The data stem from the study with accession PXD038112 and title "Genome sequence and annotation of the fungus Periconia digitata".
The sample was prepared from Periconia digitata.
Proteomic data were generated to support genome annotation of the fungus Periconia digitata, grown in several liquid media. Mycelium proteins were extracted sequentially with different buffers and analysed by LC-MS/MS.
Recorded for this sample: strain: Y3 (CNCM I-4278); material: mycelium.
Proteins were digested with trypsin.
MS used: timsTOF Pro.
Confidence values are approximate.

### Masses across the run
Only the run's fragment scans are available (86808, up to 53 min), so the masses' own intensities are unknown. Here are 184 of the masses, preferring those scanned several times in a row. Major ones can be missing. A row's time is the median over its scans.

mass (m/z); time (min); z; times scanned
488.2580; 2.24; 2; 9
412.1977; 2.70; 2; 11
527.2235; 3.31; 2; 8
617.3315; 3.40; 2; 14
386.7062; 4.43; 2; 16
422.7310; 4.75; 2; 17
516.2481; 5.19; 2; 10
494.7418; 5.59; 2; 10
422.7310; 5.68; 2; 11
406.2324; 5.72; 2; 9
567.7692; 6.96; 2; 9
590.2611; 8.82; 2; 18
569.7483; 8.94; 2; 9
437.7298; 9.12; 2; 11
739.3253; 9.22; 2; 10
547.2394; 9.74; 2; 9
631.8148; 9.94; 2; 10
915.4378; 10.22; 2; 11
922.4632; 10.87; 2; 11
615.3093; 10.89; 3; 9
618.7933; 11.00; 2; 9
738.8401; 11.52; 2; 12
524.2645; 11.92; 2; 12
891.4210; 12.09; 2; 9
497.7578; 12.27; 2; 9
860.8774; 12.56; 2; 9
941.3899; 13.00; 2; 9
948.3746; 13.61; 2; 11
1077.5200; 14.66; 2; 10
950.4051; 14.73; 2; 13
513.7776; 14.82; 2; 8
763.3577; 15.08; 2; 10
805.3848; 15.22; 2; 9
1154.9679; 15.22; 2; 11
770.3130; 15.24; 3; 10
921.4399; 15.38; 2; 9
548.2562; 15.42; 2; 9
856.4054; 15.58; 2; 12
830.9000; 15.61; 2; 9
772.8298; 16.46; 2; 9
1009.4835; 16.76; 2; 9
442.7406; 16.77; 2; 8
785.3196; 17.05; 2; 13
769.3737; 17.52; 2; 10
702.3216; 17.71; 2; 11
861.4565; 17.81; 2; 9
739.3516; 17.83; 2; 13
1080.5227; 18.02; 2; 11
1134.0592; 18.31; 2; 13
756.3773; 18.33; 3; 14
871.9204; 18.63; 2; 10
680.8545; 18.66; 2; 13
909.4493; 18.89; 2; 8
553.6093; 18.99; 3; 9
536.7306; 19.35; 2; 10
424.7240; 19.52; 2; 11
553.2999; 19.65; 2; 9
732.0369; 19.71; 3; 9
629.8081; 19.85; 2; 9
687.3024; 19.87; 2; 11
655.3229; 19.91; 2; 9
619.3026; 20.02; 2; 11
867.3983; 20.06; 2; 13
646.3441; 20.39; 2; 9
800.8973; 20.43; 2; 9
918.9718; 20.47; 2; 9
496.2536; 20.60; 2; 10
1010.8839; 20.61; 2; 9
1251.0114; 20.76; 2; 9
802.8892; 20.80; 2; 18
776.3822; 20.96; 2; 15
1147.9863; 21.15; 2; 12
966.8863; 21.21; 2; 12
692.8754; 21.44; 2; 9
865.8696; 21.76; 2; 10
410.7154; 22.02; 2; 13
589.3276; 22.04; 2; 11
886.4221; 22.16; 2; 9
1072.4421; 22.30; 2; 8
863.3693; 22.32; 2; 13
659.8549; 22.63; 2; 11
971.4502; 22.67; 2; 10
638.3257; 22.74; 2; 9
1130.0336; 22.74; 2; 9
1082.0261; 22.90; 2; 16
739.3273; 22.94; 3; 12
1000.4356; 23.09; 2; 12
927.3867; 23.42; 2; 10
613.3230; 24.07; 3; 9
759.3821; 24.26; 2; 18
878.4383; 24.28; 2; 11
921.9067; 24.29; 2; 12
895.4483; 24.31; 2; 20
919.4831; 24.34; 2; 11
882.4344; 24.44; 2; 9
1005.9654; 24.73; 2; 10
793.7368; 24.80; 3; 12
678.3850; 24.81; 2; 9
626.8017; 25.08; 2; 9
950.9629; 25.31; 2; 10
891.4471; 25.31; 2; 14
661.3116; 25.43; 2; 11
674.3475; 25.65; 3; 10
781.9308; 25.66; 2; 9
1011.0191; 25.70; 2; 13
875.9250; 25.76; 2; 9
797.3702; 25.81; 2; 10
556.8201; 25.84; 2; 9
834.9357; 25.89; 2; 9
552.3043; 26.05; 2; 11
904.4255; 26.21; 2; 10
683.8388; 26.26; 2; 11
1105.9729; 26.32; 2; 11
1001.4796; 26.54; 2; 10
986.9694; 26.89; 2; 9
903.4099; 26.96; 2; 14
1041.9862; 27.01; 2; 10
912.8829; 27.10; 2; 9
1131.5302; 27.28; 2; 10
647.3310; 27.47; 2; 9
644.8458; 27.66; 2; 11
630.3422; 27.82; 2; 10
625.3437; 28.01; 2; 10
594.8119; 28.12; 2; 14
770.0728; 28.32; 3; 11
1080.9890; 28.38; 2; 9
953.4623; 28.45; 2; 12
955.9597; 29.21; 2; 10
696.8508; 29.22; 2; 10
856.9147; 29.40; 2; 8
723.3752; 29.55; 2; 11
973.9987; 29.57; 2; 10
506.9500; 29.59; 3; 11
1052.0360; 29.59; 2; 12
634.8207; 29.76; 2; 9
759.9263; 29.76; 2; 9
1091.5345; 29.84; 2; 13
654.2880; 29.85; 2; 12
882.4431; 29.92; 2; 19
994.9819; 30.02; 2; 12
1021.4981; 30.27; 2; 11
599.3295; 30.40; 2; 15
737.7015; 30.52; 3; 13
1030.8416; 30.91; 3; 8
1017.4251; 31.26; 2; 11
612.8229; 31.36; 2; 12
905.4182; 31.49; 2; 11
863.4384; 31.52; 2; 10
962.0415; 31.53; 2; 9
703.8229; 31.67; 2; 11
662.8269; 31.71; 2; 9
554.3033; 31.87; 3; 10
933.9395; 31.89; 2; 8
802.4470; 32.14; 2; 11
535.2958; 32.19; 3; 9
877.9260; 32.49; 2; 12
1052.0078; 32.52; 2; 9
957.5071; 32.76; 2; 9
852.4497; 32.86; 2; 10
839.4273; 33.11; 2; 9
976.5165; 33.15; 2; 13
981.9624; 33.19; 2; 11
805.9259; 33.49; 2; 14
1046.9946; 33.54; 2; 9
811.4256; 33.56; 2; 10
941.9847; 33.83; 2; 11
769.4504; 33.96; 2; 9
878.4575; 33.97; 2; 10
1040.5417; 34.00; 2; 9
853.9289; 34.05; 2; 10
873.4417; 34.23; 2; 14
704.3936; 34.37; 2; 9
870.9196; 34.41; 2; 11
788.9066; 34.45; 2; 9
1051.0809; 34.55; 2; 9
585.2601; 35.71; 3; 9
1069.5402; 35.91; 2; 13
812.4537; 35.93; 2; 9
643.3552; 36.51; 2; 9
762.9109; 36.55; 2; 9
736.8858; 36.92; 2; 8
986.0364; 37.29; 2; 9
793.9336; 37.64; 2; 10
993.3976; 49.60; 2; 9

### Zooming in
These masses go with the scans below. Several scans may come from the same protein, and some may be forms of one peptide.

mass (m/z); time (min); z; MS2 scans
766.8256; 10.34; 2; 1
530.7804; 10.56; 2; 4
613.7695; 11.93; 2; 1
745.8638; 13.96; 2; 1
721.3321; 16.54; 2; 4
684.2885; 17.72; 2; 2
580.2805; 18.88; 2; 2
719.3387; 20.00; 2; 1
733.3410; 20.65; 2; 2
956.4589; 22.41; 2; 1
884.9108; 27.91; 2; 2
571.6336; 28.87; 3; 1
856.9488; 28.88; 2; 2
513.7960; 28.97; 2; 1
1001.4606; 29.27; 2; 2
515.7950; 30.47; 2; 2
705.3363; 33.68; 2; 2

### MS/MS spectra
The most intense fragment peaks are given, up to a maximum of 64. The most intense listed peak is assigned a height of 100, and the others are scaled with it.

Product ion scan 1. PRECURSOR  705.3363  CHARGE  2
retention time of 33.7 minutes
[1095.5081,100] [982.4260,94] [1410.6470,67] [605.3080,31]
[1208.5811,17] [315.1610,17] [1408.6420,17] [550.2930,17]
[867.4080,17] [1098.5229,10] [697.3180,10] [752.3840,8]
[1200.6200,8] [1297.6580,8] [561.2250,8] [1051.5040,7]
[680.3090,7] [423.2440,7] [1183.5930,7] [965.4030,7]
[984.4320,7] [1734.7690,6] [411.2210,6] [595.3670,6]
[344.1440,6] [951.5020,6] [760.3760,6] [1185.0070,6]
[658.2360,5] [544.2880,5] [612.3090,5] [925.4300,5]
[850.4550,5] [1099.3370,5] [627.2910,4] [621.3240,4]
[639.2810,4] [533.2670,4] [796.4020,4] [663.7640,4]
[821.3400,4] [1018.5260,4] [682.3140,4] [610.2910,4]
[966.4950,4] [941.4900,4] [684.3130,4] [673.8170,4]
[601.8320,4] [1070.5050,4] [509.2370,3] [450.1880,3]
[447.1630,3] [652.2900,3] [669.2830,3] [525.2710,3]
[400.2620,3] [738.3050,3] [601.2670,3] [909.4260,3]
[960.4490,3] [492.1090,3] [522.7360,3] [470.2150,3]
Candidate peptides: {"NSILDDMAQFQK": "confident"}
Source protein: Uncharacterized protein (PDIGIT_LOCUS12111, A0A9W4XNZ8)
Explained peaks: 1095.5081 -> y9; 982.4260 -> y8; 1208.5811 -> y10; 315.1610 -> b3; 550.2930 -> y4; 867.4080 -> y7; 752.3840 -> y6; 965.4030 -> y8-NH3; 411.2210 -> b4-NH3; 344.1440 -> internal-LDD; 621.3240 -> y5; 533.2670 -> y4-NH3; 525.2710 -> b5-H2O

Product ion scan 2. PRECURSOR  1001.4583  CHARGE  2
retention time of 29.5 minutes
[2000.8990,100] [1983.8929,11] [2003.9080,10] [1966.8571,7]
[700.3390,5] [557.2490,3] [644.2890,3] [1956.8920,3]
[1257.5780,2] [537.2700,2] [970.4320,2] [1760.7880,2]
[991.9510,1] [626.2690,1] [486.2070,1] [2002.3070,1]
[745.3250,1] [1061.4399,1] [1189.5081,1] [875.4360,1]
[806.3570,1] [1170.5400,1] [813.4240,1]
Candidate peptides: {"GAIDEASTSDNQLYNTFR": "fairly confident"}
Source protein: BRO domain-containing protein 1 (PDIGIT_LOCUS10286, A0A9W4XX71)
Explained peaks: 700.3390 -> y5; 557.2490 -> b6; 644.2890 -> b7; 1257.5780 -> y10; 537.2700 -> y4; 1760.7880 -> y15; 626.2690 -> b7-H2O; 745.3250 -> b8; 1061.4399 -> b11; 1189.5081 -> b12; 1170.5400 -> y9; 813.4240 -> y6

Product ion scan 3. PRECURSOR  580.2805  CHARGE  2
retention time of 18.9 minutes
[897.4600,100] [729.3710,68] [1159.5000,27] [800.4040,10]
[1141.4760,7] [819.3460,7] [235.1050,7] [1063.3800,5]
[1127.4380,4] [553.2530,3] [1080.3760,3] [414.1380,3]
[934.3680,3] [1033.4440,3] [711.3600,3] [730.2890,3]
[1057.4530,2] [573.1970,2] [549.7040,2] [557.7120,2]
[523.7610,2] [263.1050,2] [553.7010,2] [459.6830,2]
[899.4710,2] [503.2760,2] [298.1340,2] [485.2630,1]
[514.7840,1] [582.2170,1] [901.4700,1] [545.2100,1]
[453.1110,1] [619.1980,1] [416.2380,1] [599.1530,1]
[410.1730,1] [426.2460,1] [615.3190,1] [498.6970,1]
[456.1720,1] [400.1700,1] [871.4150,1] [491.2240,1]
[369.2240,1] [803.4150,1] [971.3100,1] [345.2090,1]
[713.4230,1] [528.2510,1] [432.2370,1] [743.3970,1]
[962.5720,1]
Candidate peptides: {"DFPAPEASPTK": "confident"}
Source protein: C6 transcription factor (PDIGIT_LOCUS6882, A0A9W4XUX8)
Explained peaks: 897.4600 -> y9; 729.3710 -> y7; 800.4040 -> y8; 235.1050 -> a2; 553.2530 -> internal-PAPEAS; 711.3600 -> y7-H2O; 263.1050 -> b2; 503.2760 -> y5; 298.1340 -> internal-APE; 485.2630 -> y5-H2O; 345.2090 -> y3; 432.2370 -> y4

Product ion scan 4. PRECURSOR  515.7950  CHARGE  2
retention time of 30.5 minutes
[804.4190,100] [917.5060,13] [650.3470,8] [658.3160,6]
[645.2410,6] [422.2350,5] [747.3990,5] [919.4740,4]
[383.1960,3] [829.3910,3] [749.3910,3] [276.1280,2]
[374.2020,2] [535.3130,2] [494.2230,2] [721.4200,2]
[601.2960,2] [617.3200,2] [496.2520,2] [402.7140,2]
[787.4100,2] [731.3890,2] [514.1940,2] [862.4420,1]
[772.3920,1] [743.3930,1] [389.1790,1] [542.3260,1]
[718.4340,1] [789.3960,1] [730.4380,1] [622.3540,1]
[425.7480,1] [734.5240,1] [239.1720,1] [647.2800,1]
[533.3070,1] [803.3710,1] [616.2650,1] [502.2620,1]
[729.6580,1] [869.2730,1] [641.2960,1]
Candidate peptides: {"IIGPDIFQK": "confident"}
Source protein: BRO domain-containing protein 1 (PDIGIT_LOCUS10286, A0A9W4XX71)
Explained peaks: 804.4190 -> y7; 917.5060 -> y8; 650.3470 -> y5; 422.2350 -> y3; 747.3990 -> y6; 374.2020 -> y6²⁺; 601.2960 -> internal-PDIFQ; 402.7140 -> y7²⁺

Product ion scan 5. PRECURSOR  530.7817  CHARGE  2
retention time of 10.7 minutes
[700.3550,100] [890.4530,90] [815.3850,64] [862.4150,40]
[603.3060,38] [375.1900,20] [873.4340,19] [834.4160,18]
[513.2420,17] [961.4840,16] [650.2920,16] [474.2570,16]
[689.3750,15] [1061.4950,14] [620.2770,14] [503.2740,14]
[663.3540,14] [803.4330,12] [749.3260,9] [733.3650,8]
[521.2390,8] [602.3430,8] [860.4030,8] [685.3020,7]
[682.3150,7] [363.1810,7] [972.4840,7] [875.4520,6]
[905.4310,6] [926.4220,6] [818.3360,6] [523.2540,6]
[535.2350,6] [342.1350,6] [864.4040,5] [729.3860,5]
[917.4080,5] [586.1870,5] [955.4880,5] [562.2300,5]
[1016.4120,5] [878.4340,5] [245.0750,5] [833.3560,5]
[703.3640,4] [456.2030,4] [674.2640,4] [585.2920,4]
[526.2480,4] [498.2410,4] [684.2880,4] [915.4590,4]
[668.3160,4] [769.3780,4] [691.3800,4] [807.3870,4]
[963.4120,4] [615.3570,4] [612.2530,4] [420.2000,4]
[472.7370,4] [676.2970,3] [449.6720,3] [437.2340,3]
Candidate peptides: {"AVSNSVAAVDK": "confident"}
Source protein: C6 transcription factor (PDIGIT_LOCUS6882, A0A9W4XUX8)
Explained peaks: 700.3550 -> b8; 890.4530 -> y9; 873.4340 -> y9-NH3; 689.3750 -> y7; 503.2740 -> y5; 803.4330 -> y8; 602.3430 -> y6; 972.4840 -> y10-NH3

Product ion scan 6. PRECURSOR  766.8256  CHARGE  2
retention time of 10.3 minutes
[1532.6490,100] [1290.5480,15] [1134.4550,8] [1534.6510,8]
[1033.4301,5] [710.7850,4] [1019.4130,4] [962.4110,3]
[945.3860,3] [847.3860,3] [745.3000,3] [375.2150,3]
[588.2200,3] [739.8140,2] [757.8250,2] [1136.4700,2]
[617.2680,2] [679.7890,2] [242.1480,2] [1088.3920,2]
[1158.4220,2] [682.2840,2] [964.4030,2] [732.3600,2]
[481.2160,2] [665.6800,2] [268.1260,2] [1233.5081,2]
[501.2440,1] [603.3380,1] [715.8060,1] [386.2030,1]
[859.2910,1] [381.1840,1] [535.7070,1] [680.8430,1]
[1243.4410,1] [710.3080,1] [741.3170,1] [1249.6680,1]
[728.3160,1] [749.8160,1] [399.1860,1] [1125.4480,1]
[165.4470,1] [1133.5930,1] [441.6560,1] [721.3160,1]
Candidate peptides: {"GGGAGVDGDDGGDGAVEK": "fairly confident"}
Source protein: Transcription initiation factor TFIID subunit 13 (PDIGIT_LOCUS11149, A0A9W4UNR1)
Explained peaks: 1532.6490 -> parent; 1290.5480 -> y14; 1134.4550 -> y12; 1019.4130 -> y11; 962.4110 -> y10; 945.3860 -> y10-NH3; 847.3860 -> y9; 757.8250 -> parent-H2O²⁺; 617.2680 -> y13²⁺; 1158.4220 -> b15; 732.3600 -> y8; 1233.5081 -> y13; 381.1840 -> b6-H2O

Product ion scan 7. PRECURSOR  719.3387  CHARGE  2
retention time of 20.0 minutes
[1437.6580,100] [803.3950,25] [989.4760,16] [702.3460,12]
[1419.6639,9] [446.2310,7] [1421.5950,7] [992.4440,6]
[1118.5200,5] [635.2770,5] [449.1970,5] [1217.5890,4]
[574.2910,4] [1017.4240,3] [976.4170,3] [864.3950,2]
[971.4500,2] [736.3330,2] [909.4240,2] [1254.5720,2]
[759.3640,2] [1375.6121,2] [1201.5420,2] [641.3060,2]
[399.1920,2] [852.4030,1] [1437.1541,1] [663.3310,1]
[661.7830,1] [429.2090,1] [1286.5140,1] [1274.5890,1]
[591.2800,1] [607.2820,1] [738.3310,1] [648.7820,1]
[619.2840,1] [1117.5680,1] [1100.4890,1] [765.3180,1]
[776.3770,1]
Candidate peptides: {"YGVEWTQQPSSR": "confident"}
Source protein: BRO domain-containing protein 1 (PDIGIT_LOCUS10286, A0A9W4XX71)
Explained peaks: 1437.6580 -> parent; 803.3950 -> y7; 989.4760 -> y8; 702.3460 -> y6; 446.2310 -> y4; 992.4440 -> b8; 1118.5200 -> y9; 635.2770 -> b5; 449.1970 -> b4; 1217.5890 -> y10; 574.2910 -> y5; 864.3950 -> b7; 971.4500 -> y8-H2O; 736.3330 -> b6; 429.2090 -> y4-NH3; 1274.5890 -> y11; 607.2820 -> a5; 1100.4890 -> y9-H2O

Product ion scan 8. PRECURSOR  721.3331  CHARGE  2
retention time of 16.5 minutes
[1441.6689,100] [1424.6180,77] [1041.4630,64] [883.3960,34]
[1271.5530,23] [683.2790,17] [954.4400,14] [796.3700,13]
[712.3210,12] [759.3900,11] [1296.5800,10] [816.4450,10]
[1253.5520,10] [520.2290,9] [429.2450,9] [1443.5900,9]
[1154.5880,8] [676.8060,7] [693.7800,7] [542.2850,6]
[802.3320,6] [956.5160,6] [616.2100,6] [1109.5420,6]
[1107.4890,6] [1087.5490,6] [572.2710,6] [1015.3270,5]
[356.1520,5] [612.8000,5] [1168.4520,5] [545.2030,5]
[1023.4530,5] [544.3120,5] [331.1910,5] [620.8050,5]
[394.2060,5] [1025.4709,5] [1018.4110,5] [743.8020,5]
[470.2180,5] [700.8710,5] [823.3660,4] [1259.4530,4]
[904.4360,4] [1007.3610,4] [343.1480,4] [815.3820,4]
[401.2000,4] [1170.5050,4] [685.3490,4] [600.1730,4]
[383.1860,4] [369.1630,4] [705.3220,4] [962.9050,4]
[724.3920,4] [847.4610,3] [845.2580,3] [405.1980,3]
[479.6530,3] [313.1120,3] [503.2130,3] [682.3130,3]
Candidate peptides: {"AVTESASLYDEEK": "confident"}
Source protein: BRO domain-containing protein 1 (PDIGIT_LOCUS10286, A0A9W4XX71)
Explained peaks: 1041.4630 -> y9; 883.3960 -> y7; 1271.5530 -> y11; 683.2790 -> y5; 954.4400 -> y8; 796.3700 -> y6; 712.3210 -> parent-H2O²⁺; 759.3900 -> b8; 1253.5520 -> y11-H2O; 520.2290 -> y4; 676.8060 -> y12-H2O²⁺; 1023.4530 -> y9-H2O; 470.2180 -> b5-H2O; 904.4360 -> b9-H2O; 401.2000 -> b4; 1170.5050 -> y10; 383.1860 -> b4-H2O; 405.1980 -> y3

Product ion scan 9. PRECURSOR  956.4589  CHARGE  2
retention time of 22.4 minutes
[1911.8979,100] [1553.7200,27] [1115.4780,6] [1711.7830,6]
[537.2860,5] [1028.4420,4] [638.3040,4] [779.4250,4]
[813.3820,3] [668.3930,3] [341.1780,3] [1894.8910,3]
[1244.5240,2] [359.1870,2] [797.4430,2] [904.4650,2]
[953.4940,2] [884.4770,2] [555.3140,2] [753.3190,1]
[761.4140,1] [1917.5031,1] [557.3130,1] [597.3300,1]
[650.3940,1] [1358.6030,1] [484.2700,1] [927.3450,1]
Candidate peptides: {"SISAPVLESSSTDTSSTSR": "fairly confident"}
Source protein: Uncharacterized protein (PDIGIT_LOCUS12111, A0A9W4XNZ8)
Explained peaks: 1911.8979 -> parent; 1553.7200 -> y15; 1115.4780 -> y11; 1711.7830 -> y17; 1028.4420 -> y10; 638.3040 -> y6; 779.4250 -> b8-H2O; 668.3930 -> b7; 341.1780 -> b4-H2O; 1244.5240 -> y12; 359.1870 -> b4; 797.4430 -> b8; 953.4940 -> b10-H2O; 884.4770 -> b9; 555.3140 -> b6; 753.3190 -> y7; 650.3940 -> b7-H2O

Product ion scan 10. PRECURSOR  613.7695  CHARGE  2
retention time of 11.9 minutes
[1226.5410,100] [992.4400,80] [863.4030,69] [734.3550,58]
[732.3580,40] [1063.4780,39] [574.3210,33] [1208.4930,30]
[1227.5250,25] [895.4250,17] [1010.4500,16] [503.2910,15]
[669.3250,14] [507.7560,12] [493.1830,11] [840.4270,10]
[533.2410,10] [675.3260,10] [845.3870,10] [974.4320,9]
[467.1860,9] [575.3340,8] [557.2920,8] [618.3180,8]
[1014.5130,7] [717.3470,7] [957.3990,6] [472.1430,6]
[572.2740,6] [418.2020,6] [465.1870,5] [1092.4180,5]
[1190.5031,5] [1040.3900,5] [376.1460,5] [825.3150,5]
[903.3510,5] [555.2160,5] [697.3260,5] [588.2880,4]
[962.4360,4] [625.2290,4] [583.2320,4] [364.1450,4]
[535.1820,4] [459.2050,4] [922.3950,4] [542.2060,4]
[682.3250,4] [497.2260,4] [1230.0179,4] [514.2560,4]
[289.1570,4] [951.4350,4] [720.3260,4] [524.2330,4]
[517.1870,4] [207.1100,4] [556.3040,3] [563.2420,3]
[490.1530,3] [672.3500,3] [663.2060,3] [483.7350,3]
Candidate peptides: {"YAEEC[+57.0215]ATLNR": "confident"}
Source protein: BRO domain-containing protein 1 (PDIGIT_LOCUS10286, A0A9W4XX71)
Explained peaks: 1226.5410 -> parent; 992.4400 -> y8; 863.4030 -> y7; 734.3550 -> y6; 1063.4780 -> y9; 574.3210 -> y5; 503.2910 -> y4; 493.1830 -> b4; 845.3870 -> y7-H2O; 974.4320 -> y8-H2O; 557.2920 -> y5-NH3; 717.3470 -> y6-NH3; 825.3150 -> b7; 364.1450 -> b3; 289.1570 -> y2; 207.1100 -> a2

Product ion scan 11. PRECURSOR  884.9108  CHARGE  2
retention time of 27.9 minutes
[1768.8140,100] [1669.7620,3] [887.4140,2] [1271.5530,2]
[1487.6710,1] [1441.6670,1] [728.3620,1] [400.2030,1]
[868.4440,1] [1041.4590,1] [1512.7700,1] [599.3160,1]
Relative to scan 8, this peptide measures about 327.16 Da heavier. The peaks in common include scan 8's y9 and y11. Shifted by that mass: scan 8's b4 to 728.3620 (b7 here).
Candidate peptides: {"VPMAVTESASLYDEEK": "fairly confident"}
Source protein: BRO domain-containing protein 1 (PDIGIT_LOCUS10286, A0A9W4XX71)
Explained peaks: 1768.8140 -> parent; 1669.7620 -> y15; 1271.5530 -> y11; 1441.6670 -> y13; 728.3620 -> b7; 1041.4590 -> y9; 599.3160 -> b6

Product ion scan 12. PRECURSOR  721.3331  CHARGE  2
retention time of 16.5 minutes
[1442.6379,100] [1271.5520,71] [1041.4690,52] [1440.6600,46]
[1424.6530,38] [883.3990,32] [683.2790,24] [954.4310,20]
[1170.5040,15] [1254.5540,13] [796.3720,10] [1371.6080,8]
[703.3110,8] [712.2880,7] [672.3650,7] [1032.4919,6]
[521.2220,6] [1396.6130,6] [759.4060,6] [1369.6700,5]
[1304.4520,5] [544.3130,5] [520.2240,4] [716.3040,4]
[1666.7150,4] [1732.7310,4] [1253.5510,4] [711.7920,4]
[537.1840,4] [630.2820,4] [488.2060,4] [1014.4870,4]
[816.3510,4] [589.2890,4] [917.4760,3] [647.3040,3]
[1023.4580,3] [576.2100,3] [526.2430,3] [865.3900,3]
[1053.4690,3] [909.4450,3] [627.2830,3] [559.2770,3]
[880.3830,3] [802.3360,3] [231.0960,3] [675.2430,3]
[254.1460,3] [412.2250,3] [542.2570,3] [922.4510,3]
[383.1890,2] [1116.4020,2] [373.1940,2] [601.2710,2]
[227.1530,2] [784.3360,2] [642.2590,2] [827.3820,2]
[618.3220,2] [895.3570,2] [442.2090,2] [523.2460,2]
Same precursor as scan 8 and at about the same time. The peaks in common include that scan's y4, y5, y6, y7, y8, y9, y10 and y11.
Candidate peptides: {"AVTESASLYDEEK": "confident"}
Source protein: BRO domain-containing protein 1 (PDIGIT_LOCUS10286, A0A9W4XX71)
Explained peaks: 1271.5520 -> y11; 1041.4690 -> y9; 883.3990 -> y7; 683.2790 -> y5; 954.4310 -> y8; 1170.5040 -> y10; 1254.5540 -> y11-NH3; 796.3720 -> y6; 521.2220 -> internal-LYDE; 520.2240 -> y4; 1253.5510 -> y11-H2O; 537.1840 -> internal-YDEE; 1023.4580 -> y9-H2O; 865.3900 -> y7-H2O; 627.2830 -> y11-H2O²⁺; 559.2770 -> b6; 231.0960 -> internal-TE; 254.1460 -> b3-H2O; 922.4510 -> b9; 383.1890 -> b4-H2O; 442.2090 -> y7²⁺

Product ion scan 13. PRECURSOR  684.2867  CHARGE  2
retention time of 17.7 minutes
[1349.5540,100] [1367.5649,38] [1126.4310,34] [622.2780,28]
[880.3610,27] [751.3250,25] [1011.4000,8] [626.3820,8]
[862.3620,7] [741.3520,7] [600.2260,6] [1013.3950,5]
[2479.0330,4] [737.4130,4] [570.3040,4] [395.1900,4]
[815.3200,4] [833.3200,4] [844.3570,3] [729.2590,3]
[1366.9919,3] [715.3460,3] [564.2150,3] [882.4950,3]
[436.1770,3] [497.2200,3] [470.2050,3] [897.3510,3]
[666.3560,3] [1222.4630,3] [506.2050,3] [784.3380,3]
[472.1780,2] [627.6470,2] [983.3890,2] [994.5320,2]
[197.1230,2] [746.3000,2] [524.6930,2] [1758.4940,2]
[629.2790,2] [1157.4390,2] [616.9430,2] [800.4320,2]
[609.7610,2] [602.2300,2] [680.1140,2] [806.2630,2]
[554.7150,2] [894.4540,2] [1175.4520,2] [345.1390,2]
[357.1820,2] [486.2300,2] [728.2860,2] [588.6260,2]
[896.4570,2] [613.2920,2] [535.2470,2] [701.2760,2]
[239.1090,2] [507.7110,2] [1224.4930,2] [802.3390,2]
Candidate peptides: {"QLDMEESVC[+57.0215]EK": "confident"}
Source protein: BRO domain-containing protein 1 (PDIGIT_LOCUS10286, A0A9W4XX71)
Explained peaks: 1367.5649 -> parent; 1126.4310 -> y9; 622.2780 -> y5; 880.3610 -> y7; 751.3250 -> y6; 1011.4000 -> y8; 862.3620 -> y7-H2O; 600.2260 -> b5-NH3; 815.3200 -> b7-H2O; 833.3200 -> b7; 729.2590 -> b6-NH3; 436.1770 -> y3; 470.2050 -> b4-H2O; 1222.4630 -> y10-NH3; 506.2050 -> y8²⁺; 746.3000 -> b6; 554.7150 -> y9-H2O²⁺; 728.2860 -> b6-H2O; 535.2470 -> y4

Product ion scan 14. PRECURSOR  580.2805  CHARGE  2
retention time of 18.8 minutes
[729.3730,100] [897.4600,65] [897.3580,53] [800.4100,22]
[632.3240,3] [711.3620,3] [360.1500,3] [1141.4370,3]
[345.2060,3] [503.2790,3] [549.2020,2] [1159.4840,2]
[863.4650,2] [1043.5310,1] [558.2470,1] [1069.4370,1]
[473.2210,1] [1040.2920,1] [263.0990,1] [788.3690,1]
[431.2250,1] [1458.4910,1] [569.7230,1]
The same precursor as scan 3 and at about the same time. Shared peaks include scan 3's b2, y3, y5, y7, y8 and y9.
Candidate peptides: {"DFPAPEASPTK": "confident"}
Source protein: C6 transcription factor (PDIGIT_LOCUS6882, A0A9W4XUX8)
Explained peaks: 729.3730 -> y7; 897.4600 -> y9; 800.4100 -> y8; 632.3240 -> y6; 711.3620 -> y7-H2O; 360.1500 -> b3; 345.2060 -> y3; 503.2790 -> y5; 263.0990 -> b2

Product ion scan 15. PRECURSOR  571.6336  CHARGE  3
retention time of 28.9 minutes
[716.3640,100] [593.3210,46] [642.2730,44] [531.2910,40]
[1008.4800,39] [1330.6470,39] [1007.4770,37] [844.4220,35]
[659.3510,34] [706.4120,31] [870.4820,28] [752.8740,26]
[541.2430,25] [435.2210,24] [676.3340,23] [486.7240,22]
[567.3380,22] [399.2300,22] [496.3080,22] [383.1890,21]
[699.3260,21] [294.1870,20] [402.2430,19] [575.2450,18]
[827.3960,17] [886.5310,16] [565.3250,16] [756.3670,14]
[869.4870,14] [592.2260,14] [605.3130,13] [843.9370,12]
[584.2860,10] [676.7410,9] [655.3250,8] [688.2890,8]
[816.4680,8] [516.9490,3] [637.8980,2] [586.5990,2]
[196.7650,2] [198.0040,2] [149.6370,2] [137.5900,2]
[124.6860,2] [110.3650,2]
Candidate peptides: {"PIPVGELYQGQDIQR": "fairly confident"}
Source protein: BRO domain-containing protein 1 (PDIGIT_LOCUS10286, A0A9W4XX71)
Explained peaks: 716.3640 -> y6; 593.3210 -> b6; 531.2910 -> y4; 1008.4800 -> y8 M+1; 1007.4770 -> y8; 844.4220 -> y7; 659.3510 -> y5; 706.4120 -> b7; 399.2300 -> y3-NH3; 383.1890 -> internal-PVGE; 827.3960 -> y7-NH3; 869.4870 -> b8

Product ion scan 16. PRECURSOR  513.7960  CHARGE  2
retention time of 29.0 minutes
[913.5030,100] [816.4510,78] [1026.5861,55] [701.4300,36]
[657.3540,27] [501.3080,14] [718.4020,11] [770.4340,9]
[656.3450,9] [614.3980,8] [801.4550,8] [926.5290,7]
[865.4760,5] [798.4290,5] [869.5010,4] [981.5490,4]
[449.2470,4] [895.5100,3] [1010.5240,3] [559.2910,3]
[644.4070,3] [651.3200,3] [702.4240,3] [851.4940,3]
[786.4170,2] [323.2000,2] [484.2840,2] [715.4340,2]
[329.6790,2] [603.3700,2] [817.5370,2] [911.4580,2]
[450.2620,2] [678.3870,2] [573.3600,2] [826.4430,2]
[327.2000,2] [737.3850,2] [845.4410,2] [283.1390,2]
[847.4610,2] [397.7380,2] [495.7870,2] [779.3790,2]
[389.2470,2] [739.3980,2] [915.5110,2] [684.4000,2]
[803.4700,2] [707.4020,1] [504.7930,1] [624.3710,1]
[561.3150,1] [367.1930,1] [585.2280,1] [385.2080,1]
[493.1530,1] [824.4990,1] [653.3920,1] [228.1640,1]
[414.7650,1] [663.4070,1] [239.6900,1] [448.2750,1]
Candidate peptides: {"LPDSLNVLR": "confident"}
Source protein: BRO domain-containing protein 1 (PDIGIT_LOCUS10286, A0A9W4XX71)
Explained peaks: 913.5030 -> y8; 816.4510 -> y7; 1026.5861 -> parent; 701.4300 -> y6; 501.3080 -> y4; 614.3980 -> y5; 895.5100 -> y8-H2O; 484.2840 -> y4-NH3; 327.2000 -> internal-LNV; 739.3980 -> b7; 684.4000 -> y6-NH3; 504.7930 -> parent-H2O²⁺

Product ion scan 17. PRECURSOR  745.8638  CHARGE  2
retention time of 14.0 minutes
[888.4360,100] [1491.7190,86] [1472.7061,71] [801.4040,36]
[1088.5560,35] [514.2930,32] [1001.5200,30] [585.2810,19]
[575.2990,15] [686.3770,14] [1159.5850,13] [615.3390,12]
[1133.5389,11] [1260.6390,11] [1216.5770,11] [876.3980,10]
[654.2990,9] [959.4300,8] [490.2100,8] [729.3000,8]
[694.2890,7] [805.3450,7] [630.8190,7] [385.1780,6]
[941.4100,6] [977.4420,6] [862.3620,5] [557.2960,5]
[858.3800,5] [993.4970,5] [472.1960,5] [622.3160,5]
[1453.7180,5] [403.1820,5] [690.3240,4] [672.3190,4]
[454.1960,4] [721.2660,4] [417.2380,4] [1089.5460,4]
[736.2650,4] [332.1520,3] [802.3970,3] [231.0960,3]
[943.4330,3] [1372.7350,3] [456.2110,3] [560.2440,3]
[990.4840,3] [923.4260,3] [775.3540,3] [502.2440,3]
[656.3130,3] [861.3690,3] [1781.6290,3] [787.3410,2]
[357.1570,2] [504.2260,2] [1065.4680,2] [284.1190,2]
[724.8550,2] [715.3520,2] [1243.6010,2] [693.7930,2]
Candidate peptides: {"TETASLSDATPAAQK": "confident"}
Source protein: Uncharacterized protein (PDIGIT_LOCUS12111, A0A9W4XNZ8)
Explained peaks: 888.4360 -> y9; 801.4040 -> y8; 1088.5560 -> y11; 514.2930 -> y5; 1001.5200 -> y10; 585.2810 -> b6-H2O; 686.3770 -> y7; 1159.5850 -> y12; 615.3390 -> y6; 1260.6390 -> y13; 1216.5770 -> b13; 876.3980 -> b9; 959.4300 -> b10-H2O; 490.2100 -> b5; 805.3450 -> b8; 630.8190 -> y13²⁺; 977.4420 -> b10; 858.3800 -> b9-H2O; 472.1960 -> b5-H2O; 622.3160 -> y13-NH3²⁺; 403.1820 -> b4; 690.3240 -> b7; 672.3190 -> b7-H2O; 417.2380 -> y4; 231.0960 -> b2; 787.3410 -> b8-H2O; 1243.6010 -> y13-NH3

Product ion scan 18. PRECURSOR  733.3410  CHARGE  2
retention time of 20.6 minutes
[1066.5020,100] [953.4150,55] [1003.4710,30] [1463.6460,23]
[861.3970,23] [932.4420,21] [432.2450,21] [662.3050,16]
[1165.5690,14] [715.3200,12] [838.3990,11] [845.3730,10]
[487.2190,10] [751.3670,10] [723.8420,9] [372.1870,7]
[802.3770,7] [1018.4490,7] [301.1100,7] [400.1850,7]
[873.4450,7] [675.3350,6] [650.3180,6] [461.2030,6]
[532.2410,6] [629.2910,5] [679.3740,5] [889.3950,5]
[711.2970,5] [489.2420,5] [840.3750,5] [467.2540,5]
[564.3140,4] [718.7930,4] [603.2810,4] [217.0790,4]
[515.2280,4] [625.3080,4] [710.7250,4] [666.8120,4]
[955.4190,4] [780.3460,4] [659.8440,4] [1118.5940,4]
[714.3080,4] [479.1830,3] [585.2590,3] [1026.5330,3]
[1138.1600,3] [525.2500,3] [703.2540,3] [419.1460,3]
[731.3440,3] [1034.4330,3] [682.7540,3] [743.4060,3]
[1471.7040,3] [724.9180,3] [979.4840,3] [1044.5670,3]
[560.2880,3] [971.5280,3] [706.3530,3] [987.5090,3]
Candidate peptides: {"GGDAVLDSTSMPSTK": "confident"}
Source protein: Uncharacterized protein (PDIGIT_LOCUS12111, A0A9W4XNZ8)
Explained peaks: 1066.5020 -> y10; 953.4150 -> y9; 432.2450 -> y4; 1165.5690 -> y11; 715.3200 -> b8; 838.3990 -> y8; 751.3670 -> y7; 372.1870 -> a5; 301.1100 -> b4; 400.1850 -> b5; 650.3180 -> y6; 525.2500 -> y10-NH3²⁺; 1034.4330 -> b11

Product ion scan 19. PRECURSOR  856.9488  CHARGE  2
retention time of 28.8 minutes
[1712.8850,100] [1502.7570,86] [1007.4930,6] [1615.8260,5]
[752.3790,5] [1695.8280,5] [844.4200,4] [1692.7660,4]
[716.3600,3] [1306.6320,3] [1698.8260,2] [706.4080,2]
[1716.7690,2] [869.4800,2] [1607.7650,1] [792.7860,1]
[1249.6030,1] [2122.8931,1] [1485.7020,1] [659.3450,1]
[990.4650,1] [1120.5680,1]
Same neutral mass as scan 15, in a different charge state and at about the same time. Recurring here: scan 15's b7, b8, y5, y6, y7 and y8.
Candidate peptides: {"PIPVGELYQGQDIQR": "confident"}
Source protein: BRO domain-containing protein 1 (PDIGIT_LOCUS10286, A0A9W4XX71)
Explained peaks: 1712.8850 -> parent; 1502.7570 -> y13; 1007.4930 -> y8; 1615.8260 -> y14; 844.4200 -> y7; 716.3600 -> y6; 1306.6320 -> y11; 706.4080 -> b7; 869.4800 -> b8; 1249.6030 -> y10; 1485.7020 -> y13-NH3; 659.3450 -> y5; 990.4650 -> y8-NH3; 1120.5680 -> y9

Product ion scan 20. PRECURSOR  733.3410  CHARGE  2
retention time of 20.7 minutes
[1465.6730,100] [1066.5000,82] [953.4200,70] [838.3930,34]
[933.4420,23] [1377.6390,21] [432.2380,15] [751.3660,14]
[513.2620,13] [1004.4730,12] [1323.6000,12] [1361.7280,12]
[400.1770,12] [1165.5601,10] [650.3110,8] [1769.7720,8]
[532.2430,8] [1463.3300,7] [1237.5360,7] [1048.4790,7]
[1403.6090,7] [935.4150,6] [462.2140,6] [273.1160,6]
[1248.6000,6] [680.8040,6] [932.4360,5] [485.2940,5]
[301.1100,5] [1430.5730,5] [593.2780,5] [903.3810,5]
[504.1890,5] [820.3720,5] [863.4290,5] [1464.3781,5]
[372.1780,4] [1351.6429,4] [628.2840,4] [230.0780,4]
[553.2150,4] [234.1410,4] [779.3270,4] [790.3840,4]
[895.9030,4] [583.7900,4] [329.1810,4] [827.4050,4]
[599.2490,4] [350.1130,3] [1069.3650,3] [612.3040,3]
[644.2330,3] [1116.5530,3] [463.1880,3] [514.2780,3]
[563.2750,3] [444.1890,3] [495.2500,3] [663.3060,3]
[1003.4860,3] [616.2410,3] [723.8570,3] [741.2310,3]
Same precursor as scan 18 and at about the same time. The peaks in common include that scan's b5, y4, y6, y7, y8, y9, y10 and y11.
Candidate peptides: {"GGDAVLDSTSMPSTK": "confident"}
Source protein: Uncharacterized protein (PDIGIT_LOCUS12111, A0A9W4XNZ8)
Explained peaks: 1465.6730 -> parent; 1066.5000 -> y10; 953.4200 -> y9; 838.3930 -> y8; 432.2380 -> y4; 751.3660 -> y7; 513.2620 -> b6; 400.1770 -> b5; 1165.5601 -> y11; 650.3110 -> y6; 1048.4790 -> y10-H2O; 935.4150 -> y9-H2O; 273.1160 -> a4; 301.1100 -> b4; 903.3810 -> b10; 820.3720 -> y8-H2O; 1351.6429 -> y13; 628.2840 -> b7; 230.0780 -> b3; 563.2750 -> y5; 495.2500 -> b6-H2O

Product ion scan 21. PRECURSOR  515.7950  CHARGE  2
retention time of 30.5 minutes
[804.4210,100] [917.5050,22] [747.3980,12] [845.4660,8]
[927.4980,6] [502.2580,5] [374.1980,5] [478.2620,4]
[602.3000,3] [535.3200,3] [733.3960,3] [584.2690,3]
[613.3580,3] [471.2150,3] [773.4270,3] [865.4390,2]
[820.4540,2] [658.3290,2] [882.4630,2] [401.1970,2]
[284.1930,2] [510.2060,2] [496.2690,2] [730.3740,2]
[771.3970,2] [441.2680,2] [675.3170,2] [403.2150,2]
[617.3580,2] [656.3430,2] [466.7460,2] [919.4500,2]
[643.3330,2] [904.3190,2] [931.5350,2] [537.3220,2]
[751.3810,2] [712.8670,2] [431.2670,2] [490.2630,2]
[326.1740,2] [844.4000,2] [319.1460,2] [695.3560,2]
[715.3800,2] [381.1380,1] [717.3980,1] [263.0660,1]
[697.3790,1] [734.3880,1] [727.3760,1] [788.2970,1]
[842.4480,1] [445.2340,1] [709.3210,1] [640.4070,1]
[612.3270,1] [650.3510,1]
The same precursor as scan 4 and at about the same time. Recurring here: scan 4's y5, y6, y6²⁺, y7 and y8.
Candidate peptides: {"IIGPDIFQK": "confident"}
Source protein: BRO domain-containing protein 1 (PDIGIT_LOCUS10286, A0A9W4XX71)
Explained peaks: 804.4210 -> y7; 917.5050 -> y8; 747.3980 -> y6; 374.1980 -> y6²⁺; 478.2620 -> b5-H2O; 535.3200 -> y4; 284.1930 -> b3; 496.2690 -> b5; 730.3740 -> y6-NH3; 650.3510 -> y5

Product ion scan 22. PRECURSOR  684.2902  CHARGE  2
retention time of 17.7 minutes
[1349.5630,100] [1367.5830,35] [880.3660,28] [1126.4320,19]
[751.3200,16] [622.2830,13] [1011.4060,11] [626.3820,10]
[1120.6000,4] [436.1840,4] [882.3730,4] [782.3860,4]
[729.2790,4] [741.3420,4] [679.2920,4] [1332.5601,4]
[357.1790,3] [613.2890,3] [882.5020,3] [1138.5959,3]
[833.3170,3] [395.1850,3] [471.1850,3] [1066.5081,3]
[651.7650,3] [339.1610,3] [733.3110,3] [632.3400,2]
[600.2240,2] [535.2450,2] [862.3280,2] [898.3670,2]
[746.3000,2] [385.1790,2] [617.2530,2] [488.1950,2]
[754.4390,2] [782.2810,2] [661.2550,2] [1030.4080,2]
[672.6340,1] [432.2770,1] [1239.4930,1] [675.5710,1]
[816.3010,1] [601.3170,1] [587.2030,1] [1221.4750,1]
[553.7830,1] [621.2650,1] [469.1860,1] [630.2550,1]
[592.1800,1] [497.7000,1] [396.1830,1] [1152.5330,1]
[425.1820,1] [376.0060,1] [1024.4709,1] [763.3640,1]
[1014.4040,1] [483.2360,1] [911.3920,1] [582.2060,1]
Same precursor as scan 13 and at about the same time. The peaks in common include that scan's b7, y3, y4, y5, y6, y7, y8 and y9.
Candidate peptides: {"QLDMEESVC[+57.0215]EK": "confident"}
Source protein: BRO domain-containing protein 1 (PDIGIT_LOCUS10286, A0A9W4XX71)
Explained peaks: 880.3660 -> y7; 1126.4320 -> y9; 751.3200 -> y6; 622.2830 -> y5; 1011.4060 -> y8; 436.1840 -> y3; 729.2790 -> b6-NH3; 357.1790 -> b3; 833.3170 -> b7; 471.1850 -> b4-NH3; 339.1610 -> b3-H2O; 733.3110 -> y6-H2O; 600.2240 -> b5-NH3; 535.2450 -> y4; 746.3000 -> b6; 617.2530 -> b5; 816.3010 -> b7-NH3; 1221.4750 -> b10; 497.7000 -> y8-NH3²⁺

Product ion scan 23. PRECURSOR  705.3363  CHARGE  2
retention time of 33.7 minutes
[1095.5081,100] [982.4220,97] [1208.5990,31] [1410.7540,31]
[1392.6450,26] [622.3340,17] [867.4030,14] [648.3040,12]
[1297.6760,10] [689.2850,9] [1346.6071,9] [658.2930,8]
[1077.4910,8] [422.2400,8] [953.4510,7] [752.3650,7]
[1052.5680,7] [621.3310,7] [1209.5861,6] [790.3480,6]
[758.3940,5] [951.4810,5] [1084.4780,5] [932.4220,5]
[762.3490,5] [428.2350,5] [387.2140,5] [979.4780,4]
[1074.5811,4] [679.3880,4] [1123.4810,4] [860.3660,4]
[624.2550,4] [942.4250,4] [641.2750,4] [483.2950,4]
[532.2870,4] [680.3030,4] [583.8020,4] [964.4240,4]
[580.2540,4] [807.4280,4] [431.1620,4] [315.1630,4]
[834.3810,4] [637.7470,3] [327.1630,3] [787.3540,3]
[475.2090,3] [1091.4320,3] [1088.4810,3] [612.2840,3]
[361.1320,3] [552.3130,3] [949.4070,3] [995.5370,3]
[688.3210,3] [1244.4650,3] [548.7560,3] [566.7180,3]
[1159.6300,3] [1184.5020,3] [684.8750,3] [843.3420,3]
Same precursor as scan 1 and at about the same time. The peaks in common include that scan's b3, y5, y7, y8, y9 and y10.
Candidate peptides: {"NSILDDMAQFQK": "confident"}
Source protein: Uncharacterized protein (PDIGIT_LOCUS12111, A0A9W4XNZ8)
Explained peaks: 1095.5081 -> y9; 982.4220 -> y8; 1208.5990 -> y10; 867.4030 -> y7; 648.3040 -> y11²⁺; 658.2930 -> b6; 1077.4910 -> y9-H2O; 422.2400 -> y3; 752.3650 -> y6; 621.3310 -> y5; 860.3660 -> b8; 641.2750 -> b6-NH3; 532.2870 -> y4-H2O; 964.4240 -> y8-H2O; 315.1630 -> b3; 843.3420 -> b8-NH3

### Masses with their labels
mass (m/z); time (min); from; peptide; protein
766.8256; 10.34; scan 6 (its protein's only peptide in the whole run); GGGAGVDGDDGGDGAVEK; Transcription initiation factor TFIID subunit 13 (A0A9W4UNR1) (rests on one peptide)
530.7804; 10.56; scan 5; AVSNSVAAVDK; C6 transcription factor (A0A9W4XUX8)
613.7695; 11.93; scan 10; YAEEC[+57.0215]ATLNR; BRO domain-containing protein 1 (A0A9W4XX71)
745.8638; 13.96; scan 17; TETASLSDATPAAQK; Uncharacterized protein (A0A9W4XNZ8)
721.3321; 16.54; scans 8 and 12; AVTESASLYDEEK; BRO domain-containing protein 1 (A0A9W4XX71)
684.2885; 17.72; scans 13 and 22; QLDMEESVC[+57.0215]EK; BRO domain-containing protein 1 (A0A9W4XX71)
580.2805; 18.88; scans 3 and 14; DFPAPEASPTK; C6 transcription factor (A0A9W4XUX8)
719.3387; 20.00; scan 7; YGVEWTQQPSSR; BRO domain-containing protein 1 (A0A9W4XX71)
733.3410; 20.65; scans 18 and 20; GGDAVLDSTSMPSTK; Uncharacterized protein (A0A9W4XNZ8)
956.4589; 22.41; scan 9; SISAPVLESSSTDTSSTSR; Uncharacterized protein (A0A9W4XNZ8)
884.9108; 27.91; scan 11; VPMAVTESASLYDEEK; BRO domain-containing protein 1 (A0A9W4XX71)
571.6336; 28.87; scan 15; PIPVGELYQGQDIQR; BRO domain-containing protein 1 (A0A9W4XX71)
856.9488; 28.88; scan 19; PIPVGELYQGQDIQR; BRO domain-containing protein 1 (A0A9W4XX71)
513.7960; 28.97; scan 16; LPDSLNVLR; BRO domain-containing protein 1 (A0A9W4XX71)
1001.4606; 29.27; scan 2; GAIDEASTSDNQLYNTFR; BRO domain-containing protein 1 (A0A9W4XX71)
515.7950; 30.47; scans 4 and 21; IIGPDIFQK; BRO domain-containing protein 1 (A0A9W4XX71)
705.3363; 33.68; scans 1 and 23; NSILDDMAQFQK; Uncharacterized protein (A0A9W4XNZ8)

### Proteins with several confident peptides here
- Scans 1, 9, 17, 18, 20 and 23: 4 peptides of Uncharacterized protein (PDIGIT_LOCUS12111, A0A9W4XNZ8). These scans cover residues 37-51, 225-243, 365-379 and 627-638 of its 651 residues.
- Scans 2, 4, 7, 8, 10, 11, 12, 13, 15, 16, 19, 21 and 22: 9 peptides of BRO domain-containing protein 1 (PDIGIT_LOCUS10286, A0A9W4XX71). These scans cover residues 39-48, 350-373, 375-390, 417-425, 475-485, 490-501 and 515-532 of its 1013 residues.
- Scans 3, 5 and 14: 2 peptides of C6 transcription factor (PDIGIT_LOCUS6882, A0A9W4XUX8). These scans cover residues 10-20 and 56-66 of its 283 residues.